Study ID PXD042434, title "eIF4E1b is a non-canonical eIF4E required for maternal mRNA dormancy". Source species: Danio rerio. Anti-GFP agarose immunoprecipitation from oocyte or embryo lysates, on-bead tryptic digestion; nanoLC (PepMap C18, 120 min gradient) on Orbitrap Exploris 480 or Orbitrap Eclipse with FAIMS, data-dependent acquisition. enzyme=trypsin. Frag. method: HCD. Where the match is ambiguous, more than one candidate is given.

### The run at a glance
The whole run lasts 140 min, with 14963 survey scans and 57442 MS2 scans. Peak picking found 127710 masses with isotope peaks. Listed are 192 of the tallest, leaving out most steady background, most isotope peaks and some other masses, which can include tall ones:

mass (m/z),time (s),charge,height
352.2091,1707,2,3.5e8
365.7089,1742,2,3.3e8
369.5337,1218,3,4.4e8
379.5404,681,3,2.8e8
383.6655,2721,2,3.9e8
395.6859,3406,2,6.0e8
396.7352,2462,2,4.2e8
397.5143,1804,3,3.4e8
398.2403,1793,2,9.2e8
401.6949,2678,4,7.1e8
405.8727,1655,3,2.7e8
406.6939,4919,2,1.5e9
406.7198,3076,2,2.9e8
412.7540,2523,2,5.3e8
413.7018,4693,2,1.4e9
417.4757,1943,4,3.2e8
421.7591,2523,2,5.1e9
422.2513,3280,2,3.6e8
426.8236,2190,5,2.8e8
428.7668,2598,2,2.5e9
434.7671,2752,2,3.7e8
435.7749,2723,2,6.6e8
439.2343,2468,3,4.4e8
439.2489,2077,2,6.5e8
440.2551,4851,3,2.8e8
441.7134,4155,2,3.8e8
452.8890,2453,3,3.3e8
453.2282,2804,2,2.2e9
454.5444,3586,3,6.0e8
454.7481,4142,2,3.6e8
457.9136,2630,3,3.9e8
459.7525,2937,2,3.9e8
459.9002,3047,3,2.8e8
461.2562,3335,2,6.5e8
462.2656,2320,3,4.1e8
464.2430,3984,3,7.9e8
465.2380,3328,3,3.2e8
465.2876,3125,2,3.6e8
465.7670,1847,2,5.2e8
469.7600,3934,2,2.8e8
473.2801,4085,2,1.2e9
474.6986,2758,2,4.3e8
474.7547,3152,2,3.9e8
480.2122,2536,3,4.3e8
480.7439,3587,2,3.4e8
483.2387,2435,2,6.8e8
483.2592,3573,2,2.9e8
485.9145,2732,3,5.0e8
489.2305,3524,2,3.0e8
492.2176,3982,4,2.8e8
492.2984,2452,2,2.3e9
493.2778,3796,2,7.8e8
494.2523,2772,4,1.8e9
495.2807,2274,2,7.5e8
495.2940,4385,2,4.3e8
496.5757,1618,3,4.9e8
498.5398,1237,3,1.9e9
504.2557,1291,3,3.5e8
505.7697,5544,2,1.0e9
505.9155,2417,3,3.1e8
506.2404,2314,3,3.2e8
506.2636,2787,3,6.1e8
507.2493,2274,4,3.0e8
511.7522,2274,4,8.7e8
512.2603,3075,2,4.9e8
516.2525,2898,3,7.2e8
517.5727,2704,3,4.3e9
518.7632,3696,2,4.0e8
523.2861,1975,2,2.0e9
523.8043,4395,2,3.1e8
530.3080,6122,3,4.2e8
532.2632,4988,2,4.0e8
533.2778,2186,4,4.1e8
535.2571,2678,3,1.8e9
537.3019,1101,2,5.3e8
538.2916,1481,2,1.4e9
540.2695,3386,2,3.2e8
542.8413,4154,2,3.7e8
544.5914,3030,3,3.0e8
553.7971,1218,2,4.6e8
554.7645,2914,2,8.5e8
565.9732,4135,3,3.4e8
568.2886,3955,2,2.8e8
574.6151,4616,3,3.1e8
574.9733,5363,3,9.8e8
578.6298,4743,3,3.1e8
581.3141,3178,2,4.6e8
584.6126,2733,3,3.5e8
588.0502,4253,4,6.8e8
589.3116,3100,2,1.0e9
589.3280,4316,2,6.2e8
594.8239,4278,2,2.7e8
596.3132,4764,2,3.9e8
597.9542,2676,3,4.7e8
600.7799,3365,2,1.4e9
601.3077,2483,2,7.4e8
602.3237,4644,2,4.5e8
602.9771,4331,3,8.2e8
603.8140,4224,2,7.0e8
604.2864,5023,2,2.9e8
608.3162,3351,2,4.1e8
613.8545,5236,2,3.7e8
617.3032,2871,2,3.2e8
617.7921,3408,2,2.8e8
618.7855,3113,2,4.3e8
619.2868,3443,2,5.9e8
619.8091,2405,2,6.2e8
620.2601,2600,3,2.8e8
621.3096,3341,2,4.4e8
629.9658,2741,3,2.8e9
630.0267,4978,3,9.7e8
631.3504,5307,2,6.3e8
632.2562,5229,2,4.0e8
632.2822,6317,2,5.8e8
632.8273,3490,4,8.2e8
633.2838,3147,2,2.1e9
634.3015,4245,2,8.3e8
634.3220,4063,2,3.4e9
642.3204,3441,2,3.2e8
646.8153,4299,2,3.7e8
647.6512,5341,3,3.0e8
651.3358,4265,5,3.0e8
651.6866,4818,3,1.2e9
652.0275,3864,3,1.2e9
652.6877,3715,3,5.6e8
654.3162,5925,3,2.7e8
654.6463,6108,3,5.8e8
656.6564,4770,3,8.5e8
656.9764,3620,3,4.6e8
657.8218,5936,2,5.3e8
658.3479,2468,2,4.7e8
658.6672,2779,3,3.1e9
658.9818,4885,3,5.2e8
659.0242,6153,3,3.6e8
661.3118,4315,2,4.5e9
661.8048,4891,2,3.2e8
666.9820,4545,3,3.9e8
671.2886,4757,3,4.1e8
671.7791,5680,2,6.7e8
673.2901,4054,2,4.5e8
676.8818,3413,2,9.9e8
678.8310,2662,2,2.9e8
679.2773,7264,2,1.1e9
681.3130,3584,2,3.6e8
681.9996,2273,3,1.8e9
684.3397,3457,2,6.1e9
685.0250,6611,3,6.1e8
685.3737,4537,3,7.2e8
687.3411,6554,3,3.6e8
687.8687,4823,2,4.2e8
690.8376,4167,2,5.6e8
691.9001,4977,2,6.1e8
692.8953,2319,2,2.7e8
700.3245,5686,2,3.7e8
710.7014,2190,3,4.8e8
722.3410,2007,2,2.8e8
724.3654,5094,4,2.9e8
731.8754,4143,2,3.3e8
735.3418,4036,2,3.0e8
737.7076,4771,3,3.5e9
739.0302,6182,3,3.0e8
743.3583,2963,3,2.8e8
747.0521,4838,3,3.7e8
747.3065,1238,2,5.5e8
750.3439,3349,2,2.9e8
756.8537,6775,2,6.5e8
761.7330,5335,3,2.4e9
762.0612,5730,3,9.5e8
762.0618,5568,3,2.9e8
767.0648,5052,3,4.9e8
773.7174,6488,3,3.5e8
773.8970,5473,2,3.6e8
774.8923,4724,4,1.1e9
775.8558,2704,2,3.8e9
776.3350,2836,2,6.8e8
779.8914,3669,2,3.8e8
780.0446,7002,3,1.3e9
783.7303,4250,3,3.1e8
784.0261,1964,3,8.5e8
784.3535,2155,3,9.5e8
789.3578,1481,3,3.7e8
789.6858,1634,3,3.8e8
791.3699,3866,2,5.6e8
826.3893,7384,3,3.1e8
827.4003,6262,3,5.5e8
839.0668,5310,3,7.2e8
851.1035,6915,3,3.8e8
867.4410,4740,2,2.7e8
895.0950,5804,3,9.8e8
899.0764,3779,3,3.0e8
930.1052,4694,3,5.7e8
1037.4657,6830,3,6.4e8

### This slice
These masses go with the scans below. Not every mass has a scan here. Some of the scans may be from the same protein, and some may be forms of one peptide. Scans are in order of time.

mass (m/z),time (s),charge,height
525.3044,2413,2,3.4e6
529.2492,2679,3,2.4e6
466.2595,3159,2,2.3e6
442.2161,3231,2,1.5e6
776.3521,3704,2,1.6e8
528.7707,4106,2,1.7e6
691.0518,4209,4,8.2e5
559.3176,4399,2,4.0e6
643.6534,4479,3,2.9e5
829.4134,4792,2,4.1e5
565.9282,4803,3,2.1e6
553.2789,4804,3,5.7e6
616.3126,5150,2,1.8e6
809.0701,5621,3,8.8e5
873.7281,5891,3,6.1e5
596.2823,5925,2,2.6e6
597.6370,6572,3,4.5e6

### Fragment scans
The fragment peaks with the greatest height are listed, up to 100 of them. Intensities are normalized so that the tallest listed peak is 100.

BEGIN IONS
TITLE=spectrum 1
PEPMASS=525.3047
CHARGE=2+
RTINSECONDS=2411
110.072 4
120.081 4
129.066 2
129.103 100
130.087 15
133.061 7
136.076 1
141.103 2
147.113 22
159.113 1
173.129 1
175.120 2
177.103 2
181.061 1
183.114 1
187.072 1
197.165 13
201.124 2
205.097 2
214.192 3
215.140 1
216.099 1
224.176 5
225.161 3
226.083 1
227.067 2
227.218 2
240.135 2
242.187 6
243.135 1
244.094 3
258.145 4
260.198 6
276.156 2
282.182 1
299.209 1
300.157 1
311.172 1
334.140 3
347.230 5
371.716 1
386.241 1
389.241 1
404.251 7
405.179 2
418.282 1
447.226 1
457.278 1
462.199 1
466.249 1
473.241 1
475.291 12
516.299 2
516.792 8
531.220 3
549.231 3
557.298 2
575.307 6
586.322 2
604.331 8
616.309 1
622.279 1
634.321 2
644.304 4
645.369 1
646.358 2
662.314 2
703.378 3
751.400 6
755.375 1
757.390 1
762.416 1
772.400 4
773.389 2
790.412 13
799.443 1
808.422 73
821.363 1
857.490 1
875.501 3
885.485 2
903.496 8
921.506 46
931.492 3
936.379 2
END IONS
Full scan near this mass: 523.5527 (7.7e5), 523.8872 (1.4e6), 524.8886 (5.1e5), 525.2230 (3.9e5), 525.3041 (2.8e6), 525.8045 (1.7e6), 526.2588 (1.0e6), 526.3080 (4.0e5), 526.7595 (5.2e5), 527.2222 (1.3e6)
Proposed sequence: KLGFEAGSIK [0.99]
Source protein: Myosin-9a isoform X1 (myh9a, A0A8M2BD16)
Peak identities: {"120.081": "Imm-F", "129.066": "internal AG", "129.103": "y(1)-H2O+", "130.087": "y(1)-NH3+", "147.113": "y(1)+", "173.129": "internal SI-CO", "177.103": "internal GF-CO", "183.114": "internal SI-H2O", "201.124": "internal SI", "205.097": "internal GF", "214.192": "a(2)+", "216.099": "internal AGS", "224.176": "b(2)-H2O+", "225.161": "b(2)-NH3+", "240.135": "internal GSI-H2O", "242.187": "b(2)+", "258.145": "internal GSI", "260.198": "y(2)+", "282.182": "b(3)-NH3+", "299.209": "b(3)+", "334.140": "internal GFE", "347.230": "y(3)+", "386.241": "y(4)-H2O+", "404.251": "y(4)+", "405.179": "internal GFEA", "447.226": "internal LGFE", "457.278": "y(5)-H2O+", "475.291": "y(5)+", "516.299": "prec-H2O++", "516.792": "prec-NH3++", "586.322": "y(6)-H2O+", "604.331": "y(6)+", "646.358": "b(6)+", "703.378": "b(7)+", "751.400": "y(7)+", "762.416": "a(8)+", "772.400": "b(8)-H2O+", "773.389": "b(8)-NH3+", "790.412": "b(8)+", "808.422": "y(8)+", "875.501": "a(9)+", "885.485": "b(9)-H2O+", "903.496": "b(9)+", "921.506": "y(9)+"}

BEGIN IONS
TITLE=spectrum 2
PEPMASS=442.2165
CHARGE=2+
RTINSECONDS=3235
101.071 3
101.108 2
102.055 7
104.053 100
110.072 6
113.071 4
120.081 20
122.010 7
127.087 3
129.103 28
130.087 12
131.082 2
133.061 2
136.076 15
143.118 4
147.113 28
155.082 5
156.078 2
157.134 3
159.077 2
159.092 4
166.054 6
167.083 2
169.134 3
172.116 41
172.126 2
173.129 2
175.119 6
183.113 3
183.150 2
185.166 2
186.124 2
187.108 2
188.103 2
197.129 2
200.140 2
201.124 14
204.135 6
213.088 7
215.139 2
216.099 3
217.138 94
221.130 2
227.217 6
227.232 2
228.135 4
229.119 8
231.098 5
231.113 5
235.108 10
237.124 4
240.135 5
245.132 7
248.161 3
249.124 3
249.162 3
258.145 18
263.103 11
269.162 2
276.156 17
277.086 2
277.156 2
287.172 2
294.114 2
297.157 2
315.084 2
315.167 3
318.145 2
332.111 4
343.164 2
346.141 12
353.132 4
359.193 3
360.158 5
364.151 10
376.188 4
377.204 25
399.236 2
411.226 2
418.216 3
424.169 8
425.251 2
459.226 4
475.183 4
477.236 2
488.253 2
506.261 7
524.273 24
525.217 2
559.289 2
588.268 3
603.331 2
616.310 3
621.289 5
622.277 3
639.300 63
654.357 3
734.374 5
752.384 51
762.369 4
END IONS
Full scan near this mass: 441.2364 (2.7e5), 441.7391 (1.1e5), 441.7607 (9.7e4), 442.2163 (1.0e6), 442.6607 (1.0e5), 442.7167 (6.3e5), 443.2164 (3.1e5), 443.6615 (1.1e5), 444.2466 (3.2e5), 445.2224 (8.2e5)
Proposed sequence: MLDFTEK [0.99]
Source protein: Zona pellucida protein AX 2 isoform X1 (zpax2, A0AB32TDU0)
Peak identities: {"101.108": "Imm-K", "102.055": "Imm-E", "104.053": "Imm-M", "120.081": "Imm-F", "129.103": "y(1)-H2O+", "130.087": "y(1)-NH3+", "147.113": "y(1)+", "201.124": "internal LD-CO", "213.088": "internal TE-H2O", "217.138": "a(2)+", "221.130": "internal FT-CO", "229.119": "internal LD", "231.098": "internal TE", "231.113": "internal FT-H2O", "235.108": "internal DF-CO", "245.132": "b(2)+", "249.124": "internal FT", "258.145": "y(2)-H2O+", "263.103": "internal DF", "276.156": "y(2)+", "346.141": "internal DFT-H2O", "359.193": "y(3)-H2O+", "360.158": "b(3)+", "364.151": "internal DFT", "376.188": "internal LDF", "377.204": "y(3)+", "477.236": "internal LDFT", "506.261": "y(4)-H2O+", "524.273": "y(4)+", "621.289": "y(5)-H2O+", "622.277": "y(5)-NH3+", "639.300": "y(5)+", "734.374": "y(6)-H2O+", "752.384": "y(6)+"}

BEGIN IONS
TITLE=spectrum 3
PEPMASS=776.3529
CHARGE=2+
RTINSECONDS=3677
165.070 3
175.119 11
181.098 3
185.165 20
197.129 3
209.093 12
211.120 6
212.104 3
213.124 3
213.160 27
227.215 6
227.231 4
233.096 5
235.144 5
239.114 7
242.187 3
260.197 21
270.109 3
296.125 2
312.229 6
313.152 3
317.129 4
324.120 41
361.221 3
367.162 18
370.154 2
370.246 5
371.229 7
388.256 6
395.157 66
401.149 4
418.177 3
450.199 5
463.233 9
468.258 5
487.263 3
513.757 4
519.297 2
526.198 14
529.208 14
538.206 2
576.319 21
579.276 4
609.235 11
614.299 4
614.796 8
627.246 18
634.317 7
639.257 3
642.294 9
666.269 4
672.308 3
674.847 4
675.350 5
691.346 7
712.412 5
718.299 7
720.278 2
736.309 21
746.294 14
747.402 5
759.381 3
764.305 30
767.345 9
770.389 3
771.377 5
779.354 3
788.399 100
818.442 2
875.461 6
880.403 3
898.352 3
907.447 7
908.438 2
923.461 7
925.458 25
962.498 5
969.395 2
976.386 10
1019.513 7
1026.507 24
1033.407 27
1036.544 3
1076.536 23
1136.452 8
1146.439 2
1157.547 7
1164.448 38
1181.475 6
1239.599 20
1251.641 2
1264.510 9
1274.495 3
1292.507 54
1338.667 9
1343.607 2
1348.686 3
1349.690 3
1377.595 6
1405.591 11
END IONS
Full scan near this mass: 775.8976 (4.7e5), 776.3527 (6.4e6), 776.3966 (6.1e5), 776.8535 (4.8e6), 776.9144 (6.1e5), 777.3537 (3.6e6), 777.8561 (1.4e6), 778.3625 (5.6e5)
Proposed sequence: no reliable match
Seems to contain ions of: VIVYGGSGALGSESVR/2 at m/z 775.92, with y(1)+ 175.119, b(2)+ 213.160, b(3)+ 312.229, y(3)+ 361.221, y(6)+ 634.317, y(7)+ 747.402, y(8)+ 818.442, y(9)+ 875.461, y(11)+ 1019.513, y(12)+ 1076.536, y(13)+ 1239.599, y(14)+ 1338.667

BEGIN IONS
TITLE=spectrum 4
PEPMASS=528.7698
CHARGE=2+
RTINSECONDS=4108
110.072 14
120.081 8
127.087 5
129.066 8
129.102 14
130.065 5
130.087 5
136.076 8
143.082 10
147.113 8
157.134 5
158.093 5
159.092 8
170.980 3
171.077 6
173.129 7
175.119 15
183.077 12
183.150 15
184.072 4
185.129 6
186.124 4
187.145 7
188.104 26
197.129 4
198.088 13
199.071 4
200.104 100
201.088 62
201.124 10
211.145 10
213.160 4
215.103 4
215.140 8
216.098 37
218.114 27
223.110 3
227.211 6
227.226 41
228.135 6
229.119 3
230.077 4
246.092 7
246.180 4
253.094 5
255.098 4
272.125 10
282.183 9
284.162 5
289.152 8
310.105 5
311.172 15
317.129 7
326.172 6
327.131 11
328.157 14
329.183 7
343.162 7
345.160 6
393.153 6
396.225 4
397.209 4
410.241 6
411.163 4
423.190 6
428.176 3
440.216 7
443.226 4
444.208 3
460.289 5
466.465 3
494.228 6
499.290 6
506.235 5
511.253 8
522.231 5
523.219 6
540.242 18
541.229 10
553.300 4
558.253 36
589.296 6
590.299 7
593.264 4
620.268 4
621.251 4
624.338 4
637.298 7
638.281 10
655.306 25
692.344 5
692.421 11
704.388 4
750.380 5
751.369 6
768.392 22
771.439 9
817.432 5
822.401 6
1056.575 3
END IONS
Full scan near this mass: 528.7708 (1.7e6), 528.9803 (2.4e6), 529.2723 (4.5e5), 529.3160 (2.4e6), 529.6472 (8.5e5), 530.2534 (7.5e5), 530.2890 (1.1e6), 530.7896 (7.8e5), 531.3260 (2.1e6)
Proposed sequence: NTINDPLAQA [0.99]
Source protein: Myosin-9a isoform X1 (myh9a, A0A8M2BD16)
Peak identities: {"188.104": "a(2)+", "198.088": "b(2)-H2O+", "199.071": "b(2)-NH3+", "200.104": "y(2)-H2O+", "201.088": "y(2)-NH3+", "216.098": "b(2)+", "218.114": "y(2)+", "272.125": "y(3)-NH3+", "282.183": "internal PLA", "289.152": "y(3)+", "311.172": "b(3)-H2O+", "326.172": "internal DPL", "327.131": "internal NDP", "329.183": "b(3)+", "343.162": "internal IND", "397.209": "internal DPLA", "410.241": "internal PLAQ", "440.216": "internal INDP", "443.226": "b(4)+", "444.208": "internal TIND", "499.290": "y(5)+", "540.242": "b(5)-H2O+", "541.229": "b(5)-NH3+", "558.253": "b(5)+", "637.298": "b(6)-H2O+", "638.281": "b(6)-NH3+", "655.306": "b(6)+", "750.380": "b(7)-H2O+", "751.369": "b(7)-NH3+", "768.392": "b(7)+", "822.401": "b(8)-NH3+"}

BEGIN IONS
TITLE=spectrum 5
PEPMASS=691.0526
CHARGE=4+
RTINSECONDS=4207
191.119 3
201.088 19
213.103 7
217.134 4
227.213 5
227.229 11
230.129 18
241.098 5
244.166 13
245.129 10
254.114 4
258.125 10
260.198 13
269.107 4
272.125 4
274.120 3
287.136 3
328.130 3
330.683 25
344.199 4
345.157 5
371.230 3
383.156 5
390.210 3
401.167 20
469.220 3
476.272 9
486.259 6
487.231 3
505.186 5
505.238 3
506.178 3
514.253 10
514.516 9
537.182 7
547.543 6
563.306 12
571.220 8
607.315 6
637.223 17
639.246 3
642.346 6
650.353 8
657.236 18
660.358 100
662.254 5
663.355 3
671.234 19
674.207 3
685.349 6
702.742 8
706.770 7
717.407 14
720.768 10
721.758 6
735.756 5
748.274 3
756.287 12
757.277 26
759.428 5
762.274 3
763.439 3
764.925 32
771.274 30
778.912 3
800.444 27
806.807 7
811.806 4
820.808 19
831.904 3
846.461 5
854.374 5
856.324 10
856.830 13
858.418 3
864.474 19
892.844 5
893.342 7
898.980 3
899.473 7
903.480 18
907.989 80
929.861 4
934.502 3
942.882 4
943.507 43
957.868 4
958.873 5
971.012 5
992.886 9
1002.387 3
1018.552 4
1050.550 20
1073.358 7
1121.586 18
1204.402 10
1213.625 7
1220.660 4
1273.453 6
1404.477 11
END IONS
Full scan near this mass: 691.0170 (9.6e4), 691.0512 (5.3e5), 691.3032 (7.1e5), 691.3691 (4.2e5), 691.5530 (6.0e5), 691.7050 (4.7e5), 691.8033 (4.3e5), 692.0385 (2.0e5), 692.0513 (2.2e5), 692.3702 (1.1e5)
Proposed sequence: AEGSC[+45.9877]HQDHFDMHVAFGSVPSSELK [0.90]
Source protein: Zona pellucida protein AX 2 isoform X1 (zpax2, A0AB32TDU0)
Peak identities: {"201.088": "b(2)+", "230.129": "y(4)-NH3++", "254.114": "internal PSS-H2O", "260.198": "y(2)+", "269.107": "internal MH", "272.125": "internal PSS", "330.683": "y(6)++", "371.230": "y(3)-H2O+", "401.167": "internal PSSE", "476.272": "y(4)+", "506.178": "b(9)++", "514.253": "internal PSSEL", "514.516": "b(13)+++", "547.543": "b(14)+++", "563.306": "y(5)+", "571.220": "b(15)+++", "637.223": "b(11)++", "639.246": "b(17)+++", "642.346": "y(6)-H2O+", "660.358": "y(6)+", "702.742": "b(12)++", "759.428": "y(7)+", "762.274": "b(13)-H2O++", "771.274": "b(13)++", "811.806": "b(14)-H2O++", "820.808": "b(14)++", "846.461": "y(8)+", "854.374": "y(23)+++", "856.324": "b(15)++", "856.830": "b(15)++ M+1", "903.480": "y(9)+", "929.861": "b(16)++", "992.886": "b(18)-H2O++", "1050.550": "y(10)+", "1121.586": "y(11)+", "1220.660": "y(12)+", "1404.477": "b(12)+"}

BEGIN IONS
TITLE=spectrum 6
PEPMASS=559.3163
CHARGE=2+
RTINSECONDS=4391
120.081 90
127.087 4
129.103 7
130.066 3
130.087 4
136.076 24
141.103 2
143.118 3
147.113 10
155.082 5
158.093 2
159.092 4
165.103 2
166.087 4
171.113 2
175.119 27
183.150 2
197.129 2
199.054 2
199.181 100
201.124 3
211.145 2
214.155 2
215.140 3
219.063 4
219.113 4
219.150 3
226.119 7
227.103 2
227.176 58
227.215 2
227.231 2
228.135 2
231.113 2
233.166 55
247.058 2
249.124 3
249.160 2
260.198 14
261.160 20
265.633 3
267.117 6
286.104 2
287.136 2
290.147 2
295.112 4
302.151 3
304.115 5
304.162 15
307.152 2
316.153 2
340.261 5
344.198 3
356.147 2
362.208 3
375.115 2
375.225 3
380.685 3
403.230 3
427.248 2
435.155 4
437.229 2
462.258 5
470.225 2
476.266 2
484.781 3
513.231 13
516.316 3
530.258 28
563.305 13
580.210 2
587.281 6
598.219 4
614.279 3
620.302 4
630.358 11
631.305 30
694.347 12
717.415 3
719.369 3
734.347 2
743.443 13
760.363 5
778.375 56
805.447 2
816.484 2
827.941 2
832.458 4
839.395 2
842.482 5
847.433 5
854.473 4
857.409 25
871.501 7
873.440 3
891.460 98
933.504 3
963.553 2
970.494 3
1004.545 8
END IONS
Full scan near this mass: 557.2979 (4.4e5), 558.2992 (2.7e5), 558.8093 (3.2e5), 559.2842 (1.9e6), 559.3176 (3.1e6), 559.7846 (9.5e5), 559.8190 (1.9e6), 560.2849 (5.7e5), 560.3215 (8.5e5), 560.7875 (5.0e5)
Proposed sequence: IILFTPEER [0.95]
Source protein: Zona pellucida protein AX 2 isoform X1 (zpax2, A0AB32TDU0)
Peak identities: {"120.081": "Imm-F", "158.093": "y(1)-NH3+", "175.119": "y(1)+", "199.181": "a(2)+", "227.103": "internal PE", "227.176": "b(2)+", "231.113": "internal FT-H2O", "249.124": "internal FT", "265.633": "y(4)++", "287.136": "y(2)-NH3+", "304.162": "y(2)+", "307.152": "y(5)-H2O++", "316.153": "y(5)++", "340.261": "b(3)+", "344.198": "internal LFT-H2O", "356.147": "internal PEE", "362.208": "internal LFT", "380.685": "y(6)-H2O++", "437.229": "y(7)-H2O++", "513.231": "y(4)-NH3+", "530.258": "y(4)+", "614.279": "y(5)-NH3+", "631.305": "y(5)+", "760.363": "y(6)-H2O+", "778.375": "y(6)+", "891.460": "y(7)+", "1004.545": "y(8)+"}
Further peaks fit a co-eluting peptide: FLYMTSDLK/2 at m/z 559.28, with y(1)+ 147.113, y(2)+ 260.198, b(2)+ 261.160, y(3)+ 375.225, y(4)+ 462.258, y(5)+ 563.305, y(6)+ 694.347, y(7)+ 857.409, y(8)+ 970.494

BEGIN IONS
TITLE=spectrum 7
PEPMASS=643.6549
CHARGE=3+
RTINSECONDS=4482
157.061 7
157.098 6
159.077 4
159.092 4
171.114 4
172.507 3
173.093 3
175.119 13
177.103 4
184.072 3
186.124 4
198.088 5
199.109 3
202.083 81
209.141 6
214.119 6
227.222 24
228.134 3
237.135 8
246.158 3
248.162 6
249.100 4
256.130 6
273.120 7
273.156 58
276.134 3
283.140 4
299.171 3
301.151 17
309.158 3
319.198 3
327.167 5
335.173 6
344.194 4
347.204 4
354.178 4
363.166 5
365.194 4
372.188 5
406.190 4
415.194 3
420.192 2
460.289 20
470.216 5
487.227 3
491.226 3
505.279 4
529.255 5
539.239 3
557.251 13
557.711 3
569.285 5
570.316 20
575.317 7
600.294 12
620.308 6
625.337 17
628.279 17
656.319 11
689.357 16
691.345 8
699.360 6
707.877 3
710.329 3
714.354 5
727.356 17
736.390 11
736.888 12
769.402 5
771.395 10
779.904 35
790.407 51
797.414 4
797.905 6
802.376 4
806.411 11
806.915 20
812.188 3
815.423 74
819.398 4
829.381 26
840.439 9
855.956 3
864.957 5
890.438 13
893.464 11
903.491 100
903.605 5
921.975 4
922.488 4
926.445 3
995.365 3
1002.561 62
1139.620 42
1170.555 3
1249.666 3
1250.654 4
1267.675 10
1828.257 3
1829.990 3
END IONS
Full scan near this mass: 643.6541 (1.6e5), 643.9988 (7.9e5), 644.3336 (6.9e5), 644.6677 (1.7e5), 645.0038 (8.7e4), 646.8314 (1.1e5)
Proposed sequence: DRNTINDPLAQADWATK [0.90]
Source protein: Myosin-9a isoform X1 (myh9a, A0A8M2BD16)
Peak identities: {"159.092": "Imm-W", "248.162": "y(2)+", "319.198": "y(3)+", "406.190": "b(7)-H2O++", "415.194": "b(7)++", "487.227": "b(4)+", "505.279": "y(4)+", "620.308": "y(5)+", "656.319": "y(12)-H2O++", "691.345": "y(6)+", "714.354": "b(6)+", "802.376": "y(7)-NH3+", "819.398": "y(7)+", "829.381": "b(7)+", "890.438": "y(8)+", "926.445": "b(8)+"}

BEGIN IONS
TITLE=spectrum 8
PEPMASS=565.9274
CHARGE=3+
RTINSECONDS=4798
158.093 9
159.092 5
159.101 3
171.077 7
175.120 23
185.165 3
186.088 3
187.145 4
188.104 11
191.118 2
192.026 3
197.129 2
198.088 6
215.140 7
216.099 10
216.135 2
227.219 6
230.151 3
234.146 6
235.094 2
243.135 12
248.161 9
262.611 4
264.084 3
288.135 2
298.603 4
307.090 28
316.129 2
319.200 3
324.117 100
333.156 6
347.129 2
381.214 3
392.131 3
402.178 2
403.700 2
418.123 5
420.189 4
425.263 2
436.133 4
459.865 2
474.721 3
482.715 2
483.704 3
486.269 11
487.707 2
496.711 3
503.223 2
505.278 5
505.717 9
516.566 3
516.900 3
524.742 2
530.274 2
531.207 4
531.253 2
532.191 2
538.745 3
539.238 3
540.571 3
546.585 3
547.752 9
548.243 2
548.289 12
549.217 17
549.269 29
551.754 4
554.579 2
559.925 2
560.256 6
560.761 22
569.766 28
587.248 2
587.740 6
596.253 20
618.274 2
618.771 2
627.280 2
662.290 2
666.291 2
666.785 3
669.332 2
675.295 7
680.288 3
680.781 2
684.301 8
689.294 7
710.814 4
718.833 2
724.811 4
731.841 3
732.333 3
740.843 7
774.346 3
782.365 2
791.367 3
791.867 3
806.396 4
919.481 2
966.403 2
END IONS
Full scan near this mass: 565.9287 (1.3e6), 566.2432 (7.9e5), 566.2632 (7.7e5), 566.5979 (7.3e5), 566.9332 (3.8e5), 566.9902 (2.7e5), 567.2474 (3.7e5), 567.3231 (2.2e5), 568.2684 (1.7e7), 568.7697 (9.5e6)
Relative to scan 7, this peptide measures about 233.18 Da lighter. Shared peaks include scan 7's y(2)+, y(3)+ and y(4)+.
Proposed sequence: NTINDPLAQADWATK, carrying a calcium ion in place of two protons (+37.947 Da) at an undetermined site [0.75]
Source protein: Myosin-9a isoform X1 (myh9a, A0A8M2BD16), if the peptide is right
Peak identities: {"159.092": "Imm-W", "188.104": "a(2)+", "198.088": "b(2)-H2O+", "216.099": "b(2)+", "230.151": "y(2)-H2O+", "248.161": "y(2)+", "319.200": "y(3)+", "505.278": "y(4)+", "559.925": "prec-H2O+++", "560.256": "prec-NH3+++", "618.274": "y(11)-H2O++", "618.771": "y(11)-NH3++", "627.280": "y(11)++", "675.295": "y(12)-H2O++", "684.301": "y(12)++", "731.841": "y(13)-H2O++", "732.333": "y(13)-NH3++", "740.843": "y(13)++", "782.365": "y(14)-H2O++", "791.367": "y(14)++", "791.867": "y(14)++ M+1"}

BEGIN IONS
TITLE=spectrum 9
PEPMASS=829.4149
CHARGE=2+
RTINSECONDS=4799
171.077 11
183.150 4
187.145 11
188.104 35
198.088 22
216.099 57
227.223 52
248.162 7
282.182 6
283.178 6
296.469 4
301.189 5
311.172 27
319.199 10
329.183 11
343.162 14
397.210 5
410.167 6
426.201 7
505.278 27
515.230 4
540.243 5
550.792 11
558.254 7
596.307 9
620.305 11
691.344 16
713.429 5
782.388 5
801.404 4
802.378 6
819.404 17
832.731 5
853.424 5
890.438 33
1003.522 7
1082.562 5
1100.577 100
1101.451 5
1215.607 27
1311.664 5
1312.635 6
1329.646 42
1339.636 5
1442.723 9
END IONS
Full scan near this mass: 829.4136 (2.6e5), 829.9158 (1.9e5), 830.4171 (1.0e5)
Relative to scan 7, the neutral mass is about 271.13 Da lighter. Recurring here: that scan's y(2)+, y(3)+, y(4)+, y(5)+, y(6)+, y(7)+ and y(8)+. Shifted by that mass: that scan's b(4)+ to 216.099 (b(2)+ here), b(7)+ to 558.254 (b(5)+ here).
Proposed sequence: NTINDPLAQADWATK [0.99]
Source protein: Myosin-9a isoform X1 (myh9a, A0A8M2BD16)
Peak identities: {"188.104": "a(2)+", "198.088": "b(2)-H2O+", "216.099": "b(2)+", "248.162": "y(2)+", "282.182": "internal PLA", "301.189": "a(3)+", "311.172": "b(3)-H2O+", "319.199": "y(3)+", "329.183": "b(3)+", "343.162": "internal IND", "397.210": "internal DPLA", "426.201": "b(4)-NH3+", "505.278": "y(4)+", "540.243": "b(5)-H2O+", "550.792": "y(10)++", "558.254": "b(5)+", "596.307": "internal PLAQAD", "620.305": "y(5)+", "691.344": "y(6)+", "802.378": "y(7)-NH3+", "819.404": "y(7)+", "890.438": "y(8)+", "1003.522": "y(9)+", "1082.562": "y(10)-H2O+", "1100.577": "y(10)+", "1215.607": "y(11)+", "1329.646": "y(12)+", "1339.636": "b(12)+", "1442.723": "y(13)+"}

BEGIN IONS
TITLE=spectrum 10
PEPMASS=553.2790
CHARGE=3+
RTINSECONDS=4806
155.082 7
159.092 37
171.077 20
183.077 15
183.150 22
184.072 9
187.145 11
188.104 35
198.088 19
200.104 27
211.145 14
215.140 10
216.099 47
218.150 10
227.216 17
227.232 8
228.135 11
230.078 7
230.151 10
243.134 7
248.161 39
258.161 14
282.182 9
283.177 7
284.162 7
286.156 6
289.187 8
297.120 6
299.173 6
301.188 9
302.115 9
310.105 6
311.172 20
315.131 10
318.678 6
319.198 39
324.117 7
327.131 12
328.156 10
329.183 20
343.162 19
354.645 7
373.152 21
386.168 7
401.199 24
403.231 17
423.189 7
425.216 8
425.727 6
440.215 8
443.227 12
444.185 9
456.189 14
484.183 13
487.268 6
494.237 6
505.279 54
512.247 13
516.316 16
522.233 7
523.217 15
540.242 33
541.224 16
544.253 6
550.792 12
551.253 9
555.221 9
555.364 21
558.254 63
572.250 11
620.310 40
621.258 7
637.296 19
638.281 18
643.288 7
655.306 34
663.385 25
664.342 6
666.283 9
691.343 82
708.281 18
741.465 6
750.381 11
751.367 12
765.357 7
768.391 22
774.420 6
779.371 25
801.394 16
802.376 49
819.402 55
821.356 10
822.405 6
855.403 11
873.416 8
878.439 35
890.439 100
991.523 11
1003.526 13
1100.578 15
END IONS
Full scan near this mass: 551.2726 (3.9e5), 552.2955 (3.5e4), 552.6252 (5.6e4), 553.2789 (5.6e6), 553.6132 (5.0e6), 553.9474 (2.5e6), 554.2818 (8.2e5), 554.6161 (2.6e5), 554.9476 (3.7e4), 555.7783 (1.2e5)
Same neutral mass as scan 9, in a different charge state and at about the same time. The peaks in common include that scan's y(4)+, y(5)+, y(6)+, y(7)+, y(8)+, y(9)+, y(10)+ and y(10)++.
Proposed sequence: NTINDPLAQADWATK [0.99]
Source protein: Myosin-9a isoform X1 (myh9a, A0A8M2BD16)
Peak identities: {"159.092": "Imm-W", "183.150": "internal PL-CO", "187.145": "internal TI-CO", "188.104": "a(2)+", "198.088": "b(2)-H2O+", "200.104": "internal AQ", "211.145": "internal PL", "215.140": "internal TI", "216.099": "b(2)+", "228.135": "internal IN", "230.078": "internal ND", "230.151": "y(2)-H2O+", "248.161": "y(2)+", "282.182": "internal PLA", "301.188": "a(3)+", "302.115": "internal DW", "311.172": "b(3)-H2O+", "315.131": "internal QAD", "319.198": "y(3)+", "327.131": "internal NDP", "329.183": "b(3)+", "343.162": "internal IND", "373.152": "internal ADW", "386.168": "internal AQAD", "401.199": "y(7)-H2O++", "425.216": "b(4)-H2O+", "440.215": "internal INDP", "443.227": "b(4)+", "487.268": "y(4)-H2O+", "505.279": "y(4)+", "540.242": "b(5)-H2O+", "541.224": "b(5)-NH3+", "550.792": "y(10)++", "558.254": "b(5)+", "620.310": "y(5)+", "637.296": "b(6)-H2O+", "638.281": "b(6)-NH3+", "655.306": "b(6)+", "691.343": "y(6)+", "750.381": "b(7)-H2O+", "751.367": "b(7)-NH3+", "768.391": "b(7)+", "801.394": "y(7)-H2O+", "802.376": "y(7)-NH3+", "819.402": "y(7)+", "822.405": "b(8)-NH3+", "873.416": "y(8)-NH3+", "890.439": "y(8)+", "1003.526": "y(9)+", "1100.578": "y(10)+"}
Further peaks fit a co-eluting peptide: LGEHNIDVLEGNEQFINAAK/4 at m/z 553.53, with y(2)+ 218.150, y(3)+ 289.187, y(4)+ 403.231, y(5)+ 516.316, y(6)+ 663.385, b(6)+ 664.342, b(7)+ 779.371, b(8)+ 878.439, b(9)+ 991.523

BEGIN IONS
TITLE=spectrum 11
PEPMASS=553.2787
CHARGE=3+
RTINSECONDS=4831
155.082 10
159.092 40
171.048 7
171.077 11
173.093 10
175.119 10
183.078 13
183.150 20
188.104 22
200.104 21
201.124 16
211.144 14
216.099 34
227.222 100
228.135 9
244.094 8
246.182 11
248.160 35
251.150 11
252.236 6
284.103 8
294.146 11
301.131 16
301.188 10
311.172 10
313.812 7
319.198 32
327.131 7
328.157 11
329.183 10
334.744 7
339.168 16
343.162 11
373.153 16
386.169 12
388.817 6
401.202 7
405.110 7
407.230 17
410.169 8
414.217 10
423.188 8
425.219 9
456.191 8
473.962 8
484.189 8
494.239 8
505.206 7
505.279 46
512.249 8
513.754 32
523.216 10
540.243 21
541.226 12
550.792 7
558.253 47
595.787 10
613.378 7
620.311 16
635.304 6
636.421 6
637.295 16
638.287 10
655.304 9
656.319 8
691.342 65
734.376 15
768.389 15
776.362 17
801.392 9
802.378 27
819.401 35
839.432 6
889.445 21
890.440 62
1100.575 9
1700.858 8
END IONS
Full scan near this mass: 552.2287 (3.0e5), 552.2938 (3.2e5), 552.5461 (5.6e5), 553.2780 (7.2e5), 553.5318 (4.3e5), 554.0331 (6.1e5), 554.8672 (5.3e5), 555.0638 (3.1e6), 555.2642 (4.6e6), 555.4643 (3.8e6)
Same precursor as scan 10 and at about the same time. The peaks in common include that scan's y(3)+, y(4)+, y(5)+, y(6)+, y(7)+, y(8)+, y(10)+ and y(10)++.
Proposed sequence: NTINDPLAQADWATK [0.99]
Source protein: Myosin-9a isoform X1 (myh9a, A0A8M2BD16)
Peak identities: {"155.082": "internal AT-H2O", "159.092": "Imm-W", "173.093": "internal AT", "183.150": "internal PL-CO", "188.104": "a(2)+", "200.104": "internal AQ", "211.144": "internal PL", "216.099": "b(2)+", "228.135": "internal IN", "248.160": "y(2)+", "301.188": "a(3)+", "311.172": "b(3)-H2O+", "319.198": "y(3)+", "327.131": "internal NDP", "329.183": "b(3)+", "343.162": "internal IND", "373.153": "internal ADW", "386.169": "internal AQAD", "401.202": "y(7)-H2O++", "425.219": "b(4)-H2O+", "505.279": "y(4)+", "540.243": "b(5)-H2O+", "541.226": "b(5)-NH3+", "550.792": "y(10)++", "558.253": "b(5)+", "620.311": "y(5)+", "637.295": "b(6)-H2O+", "655.304": "b(6)+", "656.319": "y(12)-H2O++", "691.342": "y(6)+", "768.389": "b(7)+", "801.392": "y(7)-H2O+", "802.378": "y(7)-NH3+", "819.401": "y(7)+", "839.432": "b(8)+", "890.440": "y(8)+", "1100.575": "y(10)+"}

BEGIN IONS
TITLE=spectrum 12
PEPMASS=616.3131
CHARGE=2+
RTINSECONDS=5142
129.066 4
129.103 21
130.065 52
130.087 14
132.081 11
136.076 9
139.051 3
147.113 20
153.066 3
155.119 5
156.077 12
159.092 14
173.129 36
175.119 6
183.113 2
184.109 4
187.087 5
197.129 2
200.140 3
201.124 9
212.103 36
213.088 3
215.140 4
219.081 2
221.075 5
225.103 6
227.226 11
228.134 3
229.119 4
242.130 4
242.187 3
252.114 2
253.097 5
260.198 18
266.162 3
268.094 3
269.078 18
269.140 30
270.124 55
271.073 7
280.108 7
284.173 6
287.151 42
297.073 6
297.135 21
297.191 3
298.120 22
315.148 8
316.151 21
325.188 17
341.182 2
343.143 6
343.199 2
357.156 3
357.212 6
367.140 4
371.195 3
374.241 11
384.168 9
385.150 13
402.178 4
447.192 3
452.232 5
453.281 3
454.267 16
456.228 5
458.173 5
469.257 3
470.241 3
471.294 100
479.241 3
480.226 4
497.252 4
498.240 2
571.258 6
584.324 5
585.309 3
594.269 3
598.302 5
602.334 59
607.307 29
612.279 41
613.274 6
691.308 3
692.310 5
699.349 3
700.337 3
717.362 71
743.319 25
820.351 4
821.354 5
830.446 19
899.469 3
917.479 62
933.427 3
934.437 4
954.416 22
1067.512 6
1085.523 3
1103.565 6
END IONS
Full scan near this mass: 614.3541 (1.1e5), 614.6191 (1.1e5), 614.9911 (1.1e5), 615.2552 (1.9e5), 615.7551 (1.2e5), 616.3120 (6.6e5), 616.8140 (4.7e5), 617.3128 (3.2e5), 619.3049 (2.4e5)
Proposed sequence: QWSIDMPNLK [0.99]
Source protein: Zona pellucida protein AX 2 isoform X1 (zpax2, A0AB32TDU0)
Peak identities: {"129.103": "y(1)-H2O+", "130.087": "y(1)-NH3+", "147.113": "y(1)+", "159.092": "Imm-W", "173.129": "internal SI-CO", "183.113": "internal SI-H2O", "184.109": "internal PN-CO", "200.140": "internal NL-CO", "201.124": "internal SI", "212.103": "internal PN", "228.134": "internal NL", "229.119": "internal ID", "242.187": "y(2)-H2O+", "260.198": "y(2)+", "287.151": "a(2)+", "297.135": "b(2)-H2O+", "298.120": "b(2)-NH3+", "315.148": "b(2)+", "316.151": "internal SID", "325.188": "internal PNL", "343.143": "internal MPN", "357.212": "y(3)-NH3+", "374.241": "y(3)+", "384.168": "b(3)-H2O+", "385.150": "b(3)-NH3+", "402.178": "b(3)+", "447.192": "internal SIDM", "453.281": "y(4)-H2O+", "454.267": "y(4)-NH3+", "456.228": "internal MPNL", "458.173": "internal DMPN", "471.294": "y(4)+", "497.252": "b(4)-H2O+", "498.240": "b(4)-NH3+", "585.309": "y(5)-NH3+", "602.334": "y(5)+", "607.307": "prec-H2O++", "612.279": "b(5)-H2O+", "699.349": "y(6)-H2O+", "700.337": "y(6)-NH3+", "717.362": "y(6)+", "743.319": "b(6)-H2O+", "830.446": "y(7)+", "899.469": "y(8)-H2O+", "917.479": "y(8)+", "954.416": "b(8)-H2O+", "1103.565": "y(9)+"}

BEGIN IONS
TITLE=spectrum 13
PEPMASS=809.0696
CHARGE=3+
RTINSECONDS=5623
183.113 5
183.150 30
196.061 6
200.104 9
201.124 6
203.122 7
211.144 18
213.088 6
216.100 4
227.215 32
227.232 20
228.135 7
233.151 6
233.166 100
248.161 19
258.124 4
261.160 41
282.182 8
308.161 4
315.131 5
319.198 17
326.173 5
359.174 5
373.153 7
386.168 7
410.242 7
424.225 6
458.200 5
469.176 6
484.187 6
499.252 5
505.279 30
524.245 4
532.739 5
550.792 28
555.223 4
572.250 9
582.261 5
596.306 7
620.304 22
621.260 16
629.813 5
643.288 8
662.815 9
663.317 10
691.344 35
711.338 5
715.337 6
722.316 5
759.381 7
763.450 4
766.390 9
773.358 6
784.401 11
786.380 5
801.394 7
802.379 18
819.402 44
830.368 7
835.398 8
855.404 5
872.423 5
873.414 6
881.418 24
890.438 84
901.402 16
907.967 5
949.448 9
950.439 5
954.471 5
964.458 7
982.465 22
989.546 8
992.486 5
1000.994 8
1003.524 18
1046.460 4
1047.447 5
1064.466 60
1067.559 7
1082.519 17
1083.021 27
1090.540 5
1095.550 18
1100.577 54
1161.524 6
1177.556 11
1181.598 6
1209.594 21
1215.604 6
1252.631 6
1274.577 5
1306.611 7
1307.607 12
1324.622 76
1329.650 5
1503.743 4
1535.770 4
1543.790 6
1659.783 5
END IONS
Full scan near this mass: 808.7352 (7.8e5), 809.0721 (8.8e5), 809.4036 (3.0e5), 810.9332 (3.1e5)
Proposed sequence: FLYADRN[Deamidated]TINDPLAQADWATK selected as M+1 [0.90]
Source protein: Myosin-9a isoform X1 (myh9a, A0A8M2BD16)
Peak identities: {"183.150": "internal PL-CO", "200.104": "internal AQ", "211.144": "internal PL", "213.088": "internal DP", "228.135": "internal IN", "233.166": "a(2)+", "248.161": "y(2)+", "258.124": "internal WA", "261.160": "b(2)+", "282.182": "internal PLA", "315.131": "internal QAD", "319.198": "y(3)+", "326.173": "internal DPL", "359.174": "internal WAT", "373.153": "internal ADW", "386.168": "internal AQAD", "410.242": "internal PLAQ", "424.225": "b(3)+", "458.200": "internal ADRN[Deamidated]", "505.279": "y(4)+", "550.792": "y(10)++", "596.306": "internal PLAQAD", "620.304": "y(5)+", "662.815": "b(11)++", "663.317": "b(11)++ M+1", "691.344": "y(6)+", "711.338": "b(12)++", "766.390": "b(6)+", "801.394": "y(7)-H2O+", "802.379": "y(7)-NH3+", "819.402": "y(7)+", "872.423": "y(8)-H2O+", "873.414": "y(8)-NH3+", "881.418": "b(7)+", "890.438": "y(8)+", "954.471": "a(8)+", "964.458": "b(8)-H2O+", "982.465": "b(8)+", "992.486": "y(18)-NH3++", "1000.994": "y(18)++", "1003.524": "y(9)+", "1067.559": "a(9)+", "1082.519": "y(19)++", "1083.021": "y(19)++ M+1", "1095.550": "b(9)+", "1100.577": "y(10)+", "1181.598": "a(10)+", "1209.594": "b(10)+", "1215.604": "y(11)+", "1306.611": "b(11)-H2O+", "1307.607": "b(11)-H2O+ M+1", "1324.622": "b(11)+", "1329.650": "y(12)+", "1543.790": "y(14)+"}

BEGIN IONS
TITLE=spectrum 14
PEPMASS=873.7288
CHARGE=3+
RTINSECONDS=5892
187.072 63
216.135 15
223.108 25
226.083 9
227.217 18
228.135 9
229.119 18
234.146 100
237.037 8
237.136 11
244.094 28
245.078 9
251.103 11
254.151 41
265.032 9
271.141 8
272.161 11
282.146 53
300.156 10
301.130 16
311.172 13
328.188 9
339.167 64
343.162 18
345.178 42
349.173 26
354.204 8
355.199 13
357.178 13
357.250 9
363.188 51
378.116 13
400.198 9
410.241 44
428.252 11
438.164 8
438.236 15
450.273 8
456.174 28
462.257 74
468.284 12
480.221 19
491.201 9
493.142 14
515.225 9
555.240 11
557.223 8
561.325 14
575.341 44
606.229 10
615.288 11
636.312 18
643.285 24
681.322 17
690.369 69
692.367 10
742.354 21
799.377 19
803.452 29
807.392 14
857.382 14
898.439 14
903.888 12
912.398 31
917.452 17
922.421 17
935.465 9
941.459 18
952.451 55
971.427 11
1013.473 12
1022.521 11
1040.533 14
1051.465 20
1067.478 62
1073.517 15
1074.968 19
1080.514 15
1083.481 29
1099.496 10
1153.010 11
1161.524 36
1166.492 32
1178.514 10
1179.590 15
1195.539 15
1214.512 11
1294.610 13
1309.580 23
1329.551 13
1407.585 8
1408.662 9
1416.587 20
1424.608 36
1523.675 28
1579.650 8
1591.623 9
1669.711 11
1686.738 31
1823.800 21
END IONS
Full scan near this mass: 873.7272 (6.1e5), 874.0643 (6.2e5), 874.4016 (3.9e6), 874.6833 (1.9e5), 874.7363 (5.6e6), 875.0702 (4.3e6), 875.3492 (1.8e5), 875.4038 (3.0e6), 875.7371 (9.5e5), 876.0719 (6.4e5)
Proposed sequence: LGTITPDGADVYSYDEDDMVLDSK [0.99]
Source protein: Ubiquitin carboxyl-terminal hydrolase (usp5, Q1MT86)
Peak identities: {"216.135": "y(2)-H2O+", "234.146": "y(2)+", "244.094": "internal DGA", "254.151": "b(3)-H2O+", "272.161": "b(3)+", "328.188": "internal VLD", "343.162": "internal GADV", "349.173": "y(3)+", "456.174": "internal PDGAD", "462.257": "y(4)+", "468.284": "b(5)-H2O+", "555.240": "internal PDGADV", "561.325": "y(5)+", "692.367": "y(6)+", "807.392": "y(7)+", "922.421": "y(8)+", "941.459": "b(10)+", "1022.521": "b(11)-H2O+", "1040.533": "b(11)+", "1051.465": "y(9)+", "1166.492": "y(10)+", "1329.551": "y(11)+", "1416.587": "y(12)+", "1579.650": "y(13)+"}

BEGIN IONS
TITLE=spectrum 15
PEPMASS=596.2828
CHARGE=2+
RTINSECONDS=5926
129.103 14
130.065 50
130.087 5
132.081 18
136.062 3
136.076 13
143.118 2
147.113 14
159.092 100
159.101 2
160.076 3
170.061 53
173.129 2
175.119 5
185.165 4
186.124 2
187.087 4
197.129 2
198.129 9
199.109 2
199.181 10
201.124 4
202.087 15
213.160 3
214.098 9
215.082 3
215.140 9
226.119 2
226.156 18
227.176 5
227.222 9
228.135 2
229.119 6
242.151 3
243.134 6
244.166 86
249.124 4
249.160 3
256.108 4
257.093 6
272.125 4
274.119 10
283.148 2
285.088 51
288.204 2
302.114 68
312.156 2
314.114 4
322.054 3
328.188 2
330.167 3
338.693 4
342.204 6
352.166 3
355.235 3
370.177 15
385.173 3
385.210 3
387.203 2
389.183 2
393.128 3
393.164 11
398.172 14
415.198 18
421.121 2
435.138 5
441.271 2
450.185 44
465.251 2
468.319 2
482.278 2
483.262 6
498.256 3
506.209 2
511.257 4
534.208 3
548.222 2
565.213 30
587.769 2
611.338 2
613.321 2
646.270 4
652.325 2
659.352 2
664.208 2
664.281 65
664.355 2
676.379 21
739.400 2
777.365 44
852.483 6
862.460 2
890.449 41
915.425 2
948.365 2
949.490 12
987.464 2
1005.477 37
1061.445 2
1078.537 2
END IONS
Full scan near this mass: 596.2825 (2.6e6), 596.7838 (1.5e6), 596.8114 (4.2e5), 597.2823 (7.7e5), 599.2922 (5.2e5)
Proposed sequence: WDLIVDGC[+45.9877]PK [0.90]
Source protein: Zona pellucida protein AX 2 isoform X1 (zpax2, A0AB32TDU0)
Peak identities: {"129.103": "y(1)-H2O+", "130.087": "y(1)-NH3+", "147.113": "y(1)+", "159.092": "Imm-W", "185.165": "internal IV-CO", "199.181": "internal LI-CO", "201.124": "internal DL-CO", "213.160": "internal IV", "226.156": "y(2)-H2O+", "227.176": "internal LI", "229.119": "internal DL", "244.166": "y(2)+", "272.125": "internal VDG", "274.119": "a(2)+", "302.114": "b(2)+", "322.054": "internal DGC[+45.9877]", "328.188": "internal IVD", "342.204": "internal DLI", "385.210": "internal IVDG", "387.203": "a(3)+", "389.183": "y(7)++", "393.164": "y(3)+", "415.198": "b(3)+", "421.121": "internal VDGC[+45.9877]", "441.271": "internal DLIV", "450.185": "y(4)+", "565.213": "y(5)+", "587.769": "prec-NH3++", "646.270": "y(6)-H2O+", "664.281": "y(6)+", "777.365": "y(7)+", "890.449": "y(8)+", "987.464": "y(9)-H2O+", "1005.477": "y(9)+"}

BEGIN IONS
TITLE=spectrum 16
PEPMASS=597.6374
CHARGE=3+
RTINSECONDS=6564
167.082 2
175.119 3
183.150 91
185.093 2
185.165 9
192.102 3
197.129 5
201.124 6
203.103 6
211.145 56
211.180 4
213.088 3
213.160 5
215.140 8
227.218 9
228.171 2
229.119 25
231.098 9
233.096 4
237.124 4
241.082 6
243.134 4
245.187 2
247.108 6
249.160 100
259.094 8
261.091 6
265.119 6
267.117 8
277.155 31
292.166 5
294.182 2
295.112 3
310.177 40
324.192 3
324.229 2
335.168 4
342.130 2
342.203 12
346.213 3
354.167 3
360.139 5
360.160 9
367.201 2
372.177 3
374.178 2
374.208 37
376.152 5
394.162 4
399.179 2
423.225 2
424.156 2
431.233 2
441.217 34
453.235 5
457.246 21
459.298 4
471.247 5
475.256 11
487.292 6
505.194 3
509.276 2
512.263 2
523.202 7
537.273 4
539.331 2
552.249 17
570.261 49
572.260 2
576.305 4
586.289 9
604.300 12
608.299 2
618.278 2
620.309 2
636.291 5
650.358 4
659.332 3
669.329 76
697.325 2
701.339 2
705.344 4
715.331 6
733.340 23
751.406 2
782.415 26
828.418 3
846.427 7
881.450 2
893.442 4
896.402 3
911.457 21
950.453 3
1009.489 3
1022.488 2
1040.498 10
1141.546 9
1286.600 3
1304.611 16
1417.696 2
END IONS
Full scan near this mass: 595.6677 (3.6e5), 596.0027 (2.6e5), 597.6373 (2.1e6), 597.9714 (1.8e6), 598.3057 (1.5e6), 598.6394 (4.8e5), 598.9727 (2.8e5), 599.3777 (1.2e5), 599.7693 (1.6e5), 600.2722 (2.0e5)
Proposed sequence: YLPIYTEEIVEMYK [0.99]
Source protein: Myosin-9a isoform X1 (myh9a, A0A8M2BD16)
Peak identities: {"183.150": "internal LP-CO", "185.165": "internal IV-CO", "201.124": "internal VE-CO", "203.103": "internal TE-CO", "211.145": "internal LP", "213.088": "internal TE-H2O", "213.160": "internal IV", "215.140": "internal EI-CO", "229.119": "internal VE", "231.098": "internal TE", "233.096": "internal EM-CO", "237.124": "internal YT-CO", "241.082": "internal EE-H2O", "243.134": "internal EI", "247.108": "internal YT-H2O", "249.160": "a(2)+", "259.094": "internal EE", "261.091": "internal EM", "265.119": "internal YT", "267.117": "internal MY-CO", "277.155": "b(2)+", "292.166": "y(2)-H2O+", "295.112": "internal MY", "310.177": "y(2)+", "324.192": "internal EIV-H2O", "324.229": "internal LPI", "335.168": "y(5)++", "342.130": "internal TEE-H2O", "342.203": "internal EIV", "346.213": "a(3)+", "354.167": "internal EEI-H2O", "360.139": "internal TEE", "360.160": "internal VEM", "372.177": "internal EEI", "374.208": "b(3)+", "376.152": "internal YTE-H2O", "394.162": "internal YTE", "424.156": "internal EMY", "441.217": "y(3)+", "459.298": "a(4)+", "471.247": "internal EEIV", "475.256": "internal PIYT", "487.292": "b(4)+", "523.202": "internal YTEE", "552.249": "y(4)-H2O+", "570.261": "y(4)+", "604.300": "internal PIYTE", "650.358": "b(5)+", "669.329": "y(5)+", "733.340": "internal PIYTEE", "751.406": "b(6)+", "782.415": "y(6)+", "893.442": "y(7)-H2O+", "911.457": "y(7)+", "1009.489": "b(8)+", "1022.488": "y(8)-H2O+", "1040.498": "y(8)+", "1141.546": "y(9)+", "1286.600": "y(10)-H2O+", "1304.611": "y(10)+", "1417.696": "y(11)+"}

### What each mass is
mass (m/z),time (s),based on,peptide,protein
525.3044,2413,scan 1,KLGFEAGSIK,myh9a
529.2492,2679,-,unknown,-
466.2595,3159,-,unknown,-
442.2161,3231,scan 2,MLDFTEK,zpax2
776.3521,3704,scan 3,unknown,-
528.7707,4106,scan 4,NTINDPLAQA,myh9a
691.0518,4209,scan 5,AEGSC[+45.9877]HQDHFDMHVAFGSVPSSELK,zpax2
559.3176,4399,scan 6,IILFTPEER,zpax2
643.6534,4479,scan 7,DRNTINDPLAQADWATK,myh9a
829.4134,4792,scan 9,NTINDPLAQADWATK,myh9a
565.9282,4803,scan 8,NTINDPLAQADWATK with a calcium ion in place of two protons (+37.947 Da) (unlocalised) (uncertain),"myh9a, if the peptide is right"
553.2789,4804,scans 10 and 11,NTINDPLAQADWATK,myh9a
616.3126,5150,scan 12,QWSIDMPNLK,zpax2
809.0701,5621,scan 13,FLYADRN[Deamidated]TINDPLAQADWATK selected as M+1,myh9a
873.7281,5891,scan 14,LGTITPDGADVYSYDEDDMVLDSK,usp5
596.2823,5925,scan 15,WDLIVDGC[+45.9877]PK,zpax2
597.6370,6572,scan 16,YLPIYTEEIVEMYK,myh9a

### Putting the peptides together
- Scans 1, 4, 7, 9, 10, 11, 13 and 16: 6 peptides of Myosin-9a isoform X1 (myh9a, A0A8M2BD16). These scans cover residues 7-27, 36-45 and 124-137 of its 1961 residues. Scan 8 may belong here too.
- Scans 2, 5, 6, 12 and 15: 5 peptides of Zona pellucida protein AX 2 isoform X1 (zpax2, A0AB32TDU0). These scans cover residues 182-191, 195-203, 508-532, 798-807 and 836-842 of its 915 residues.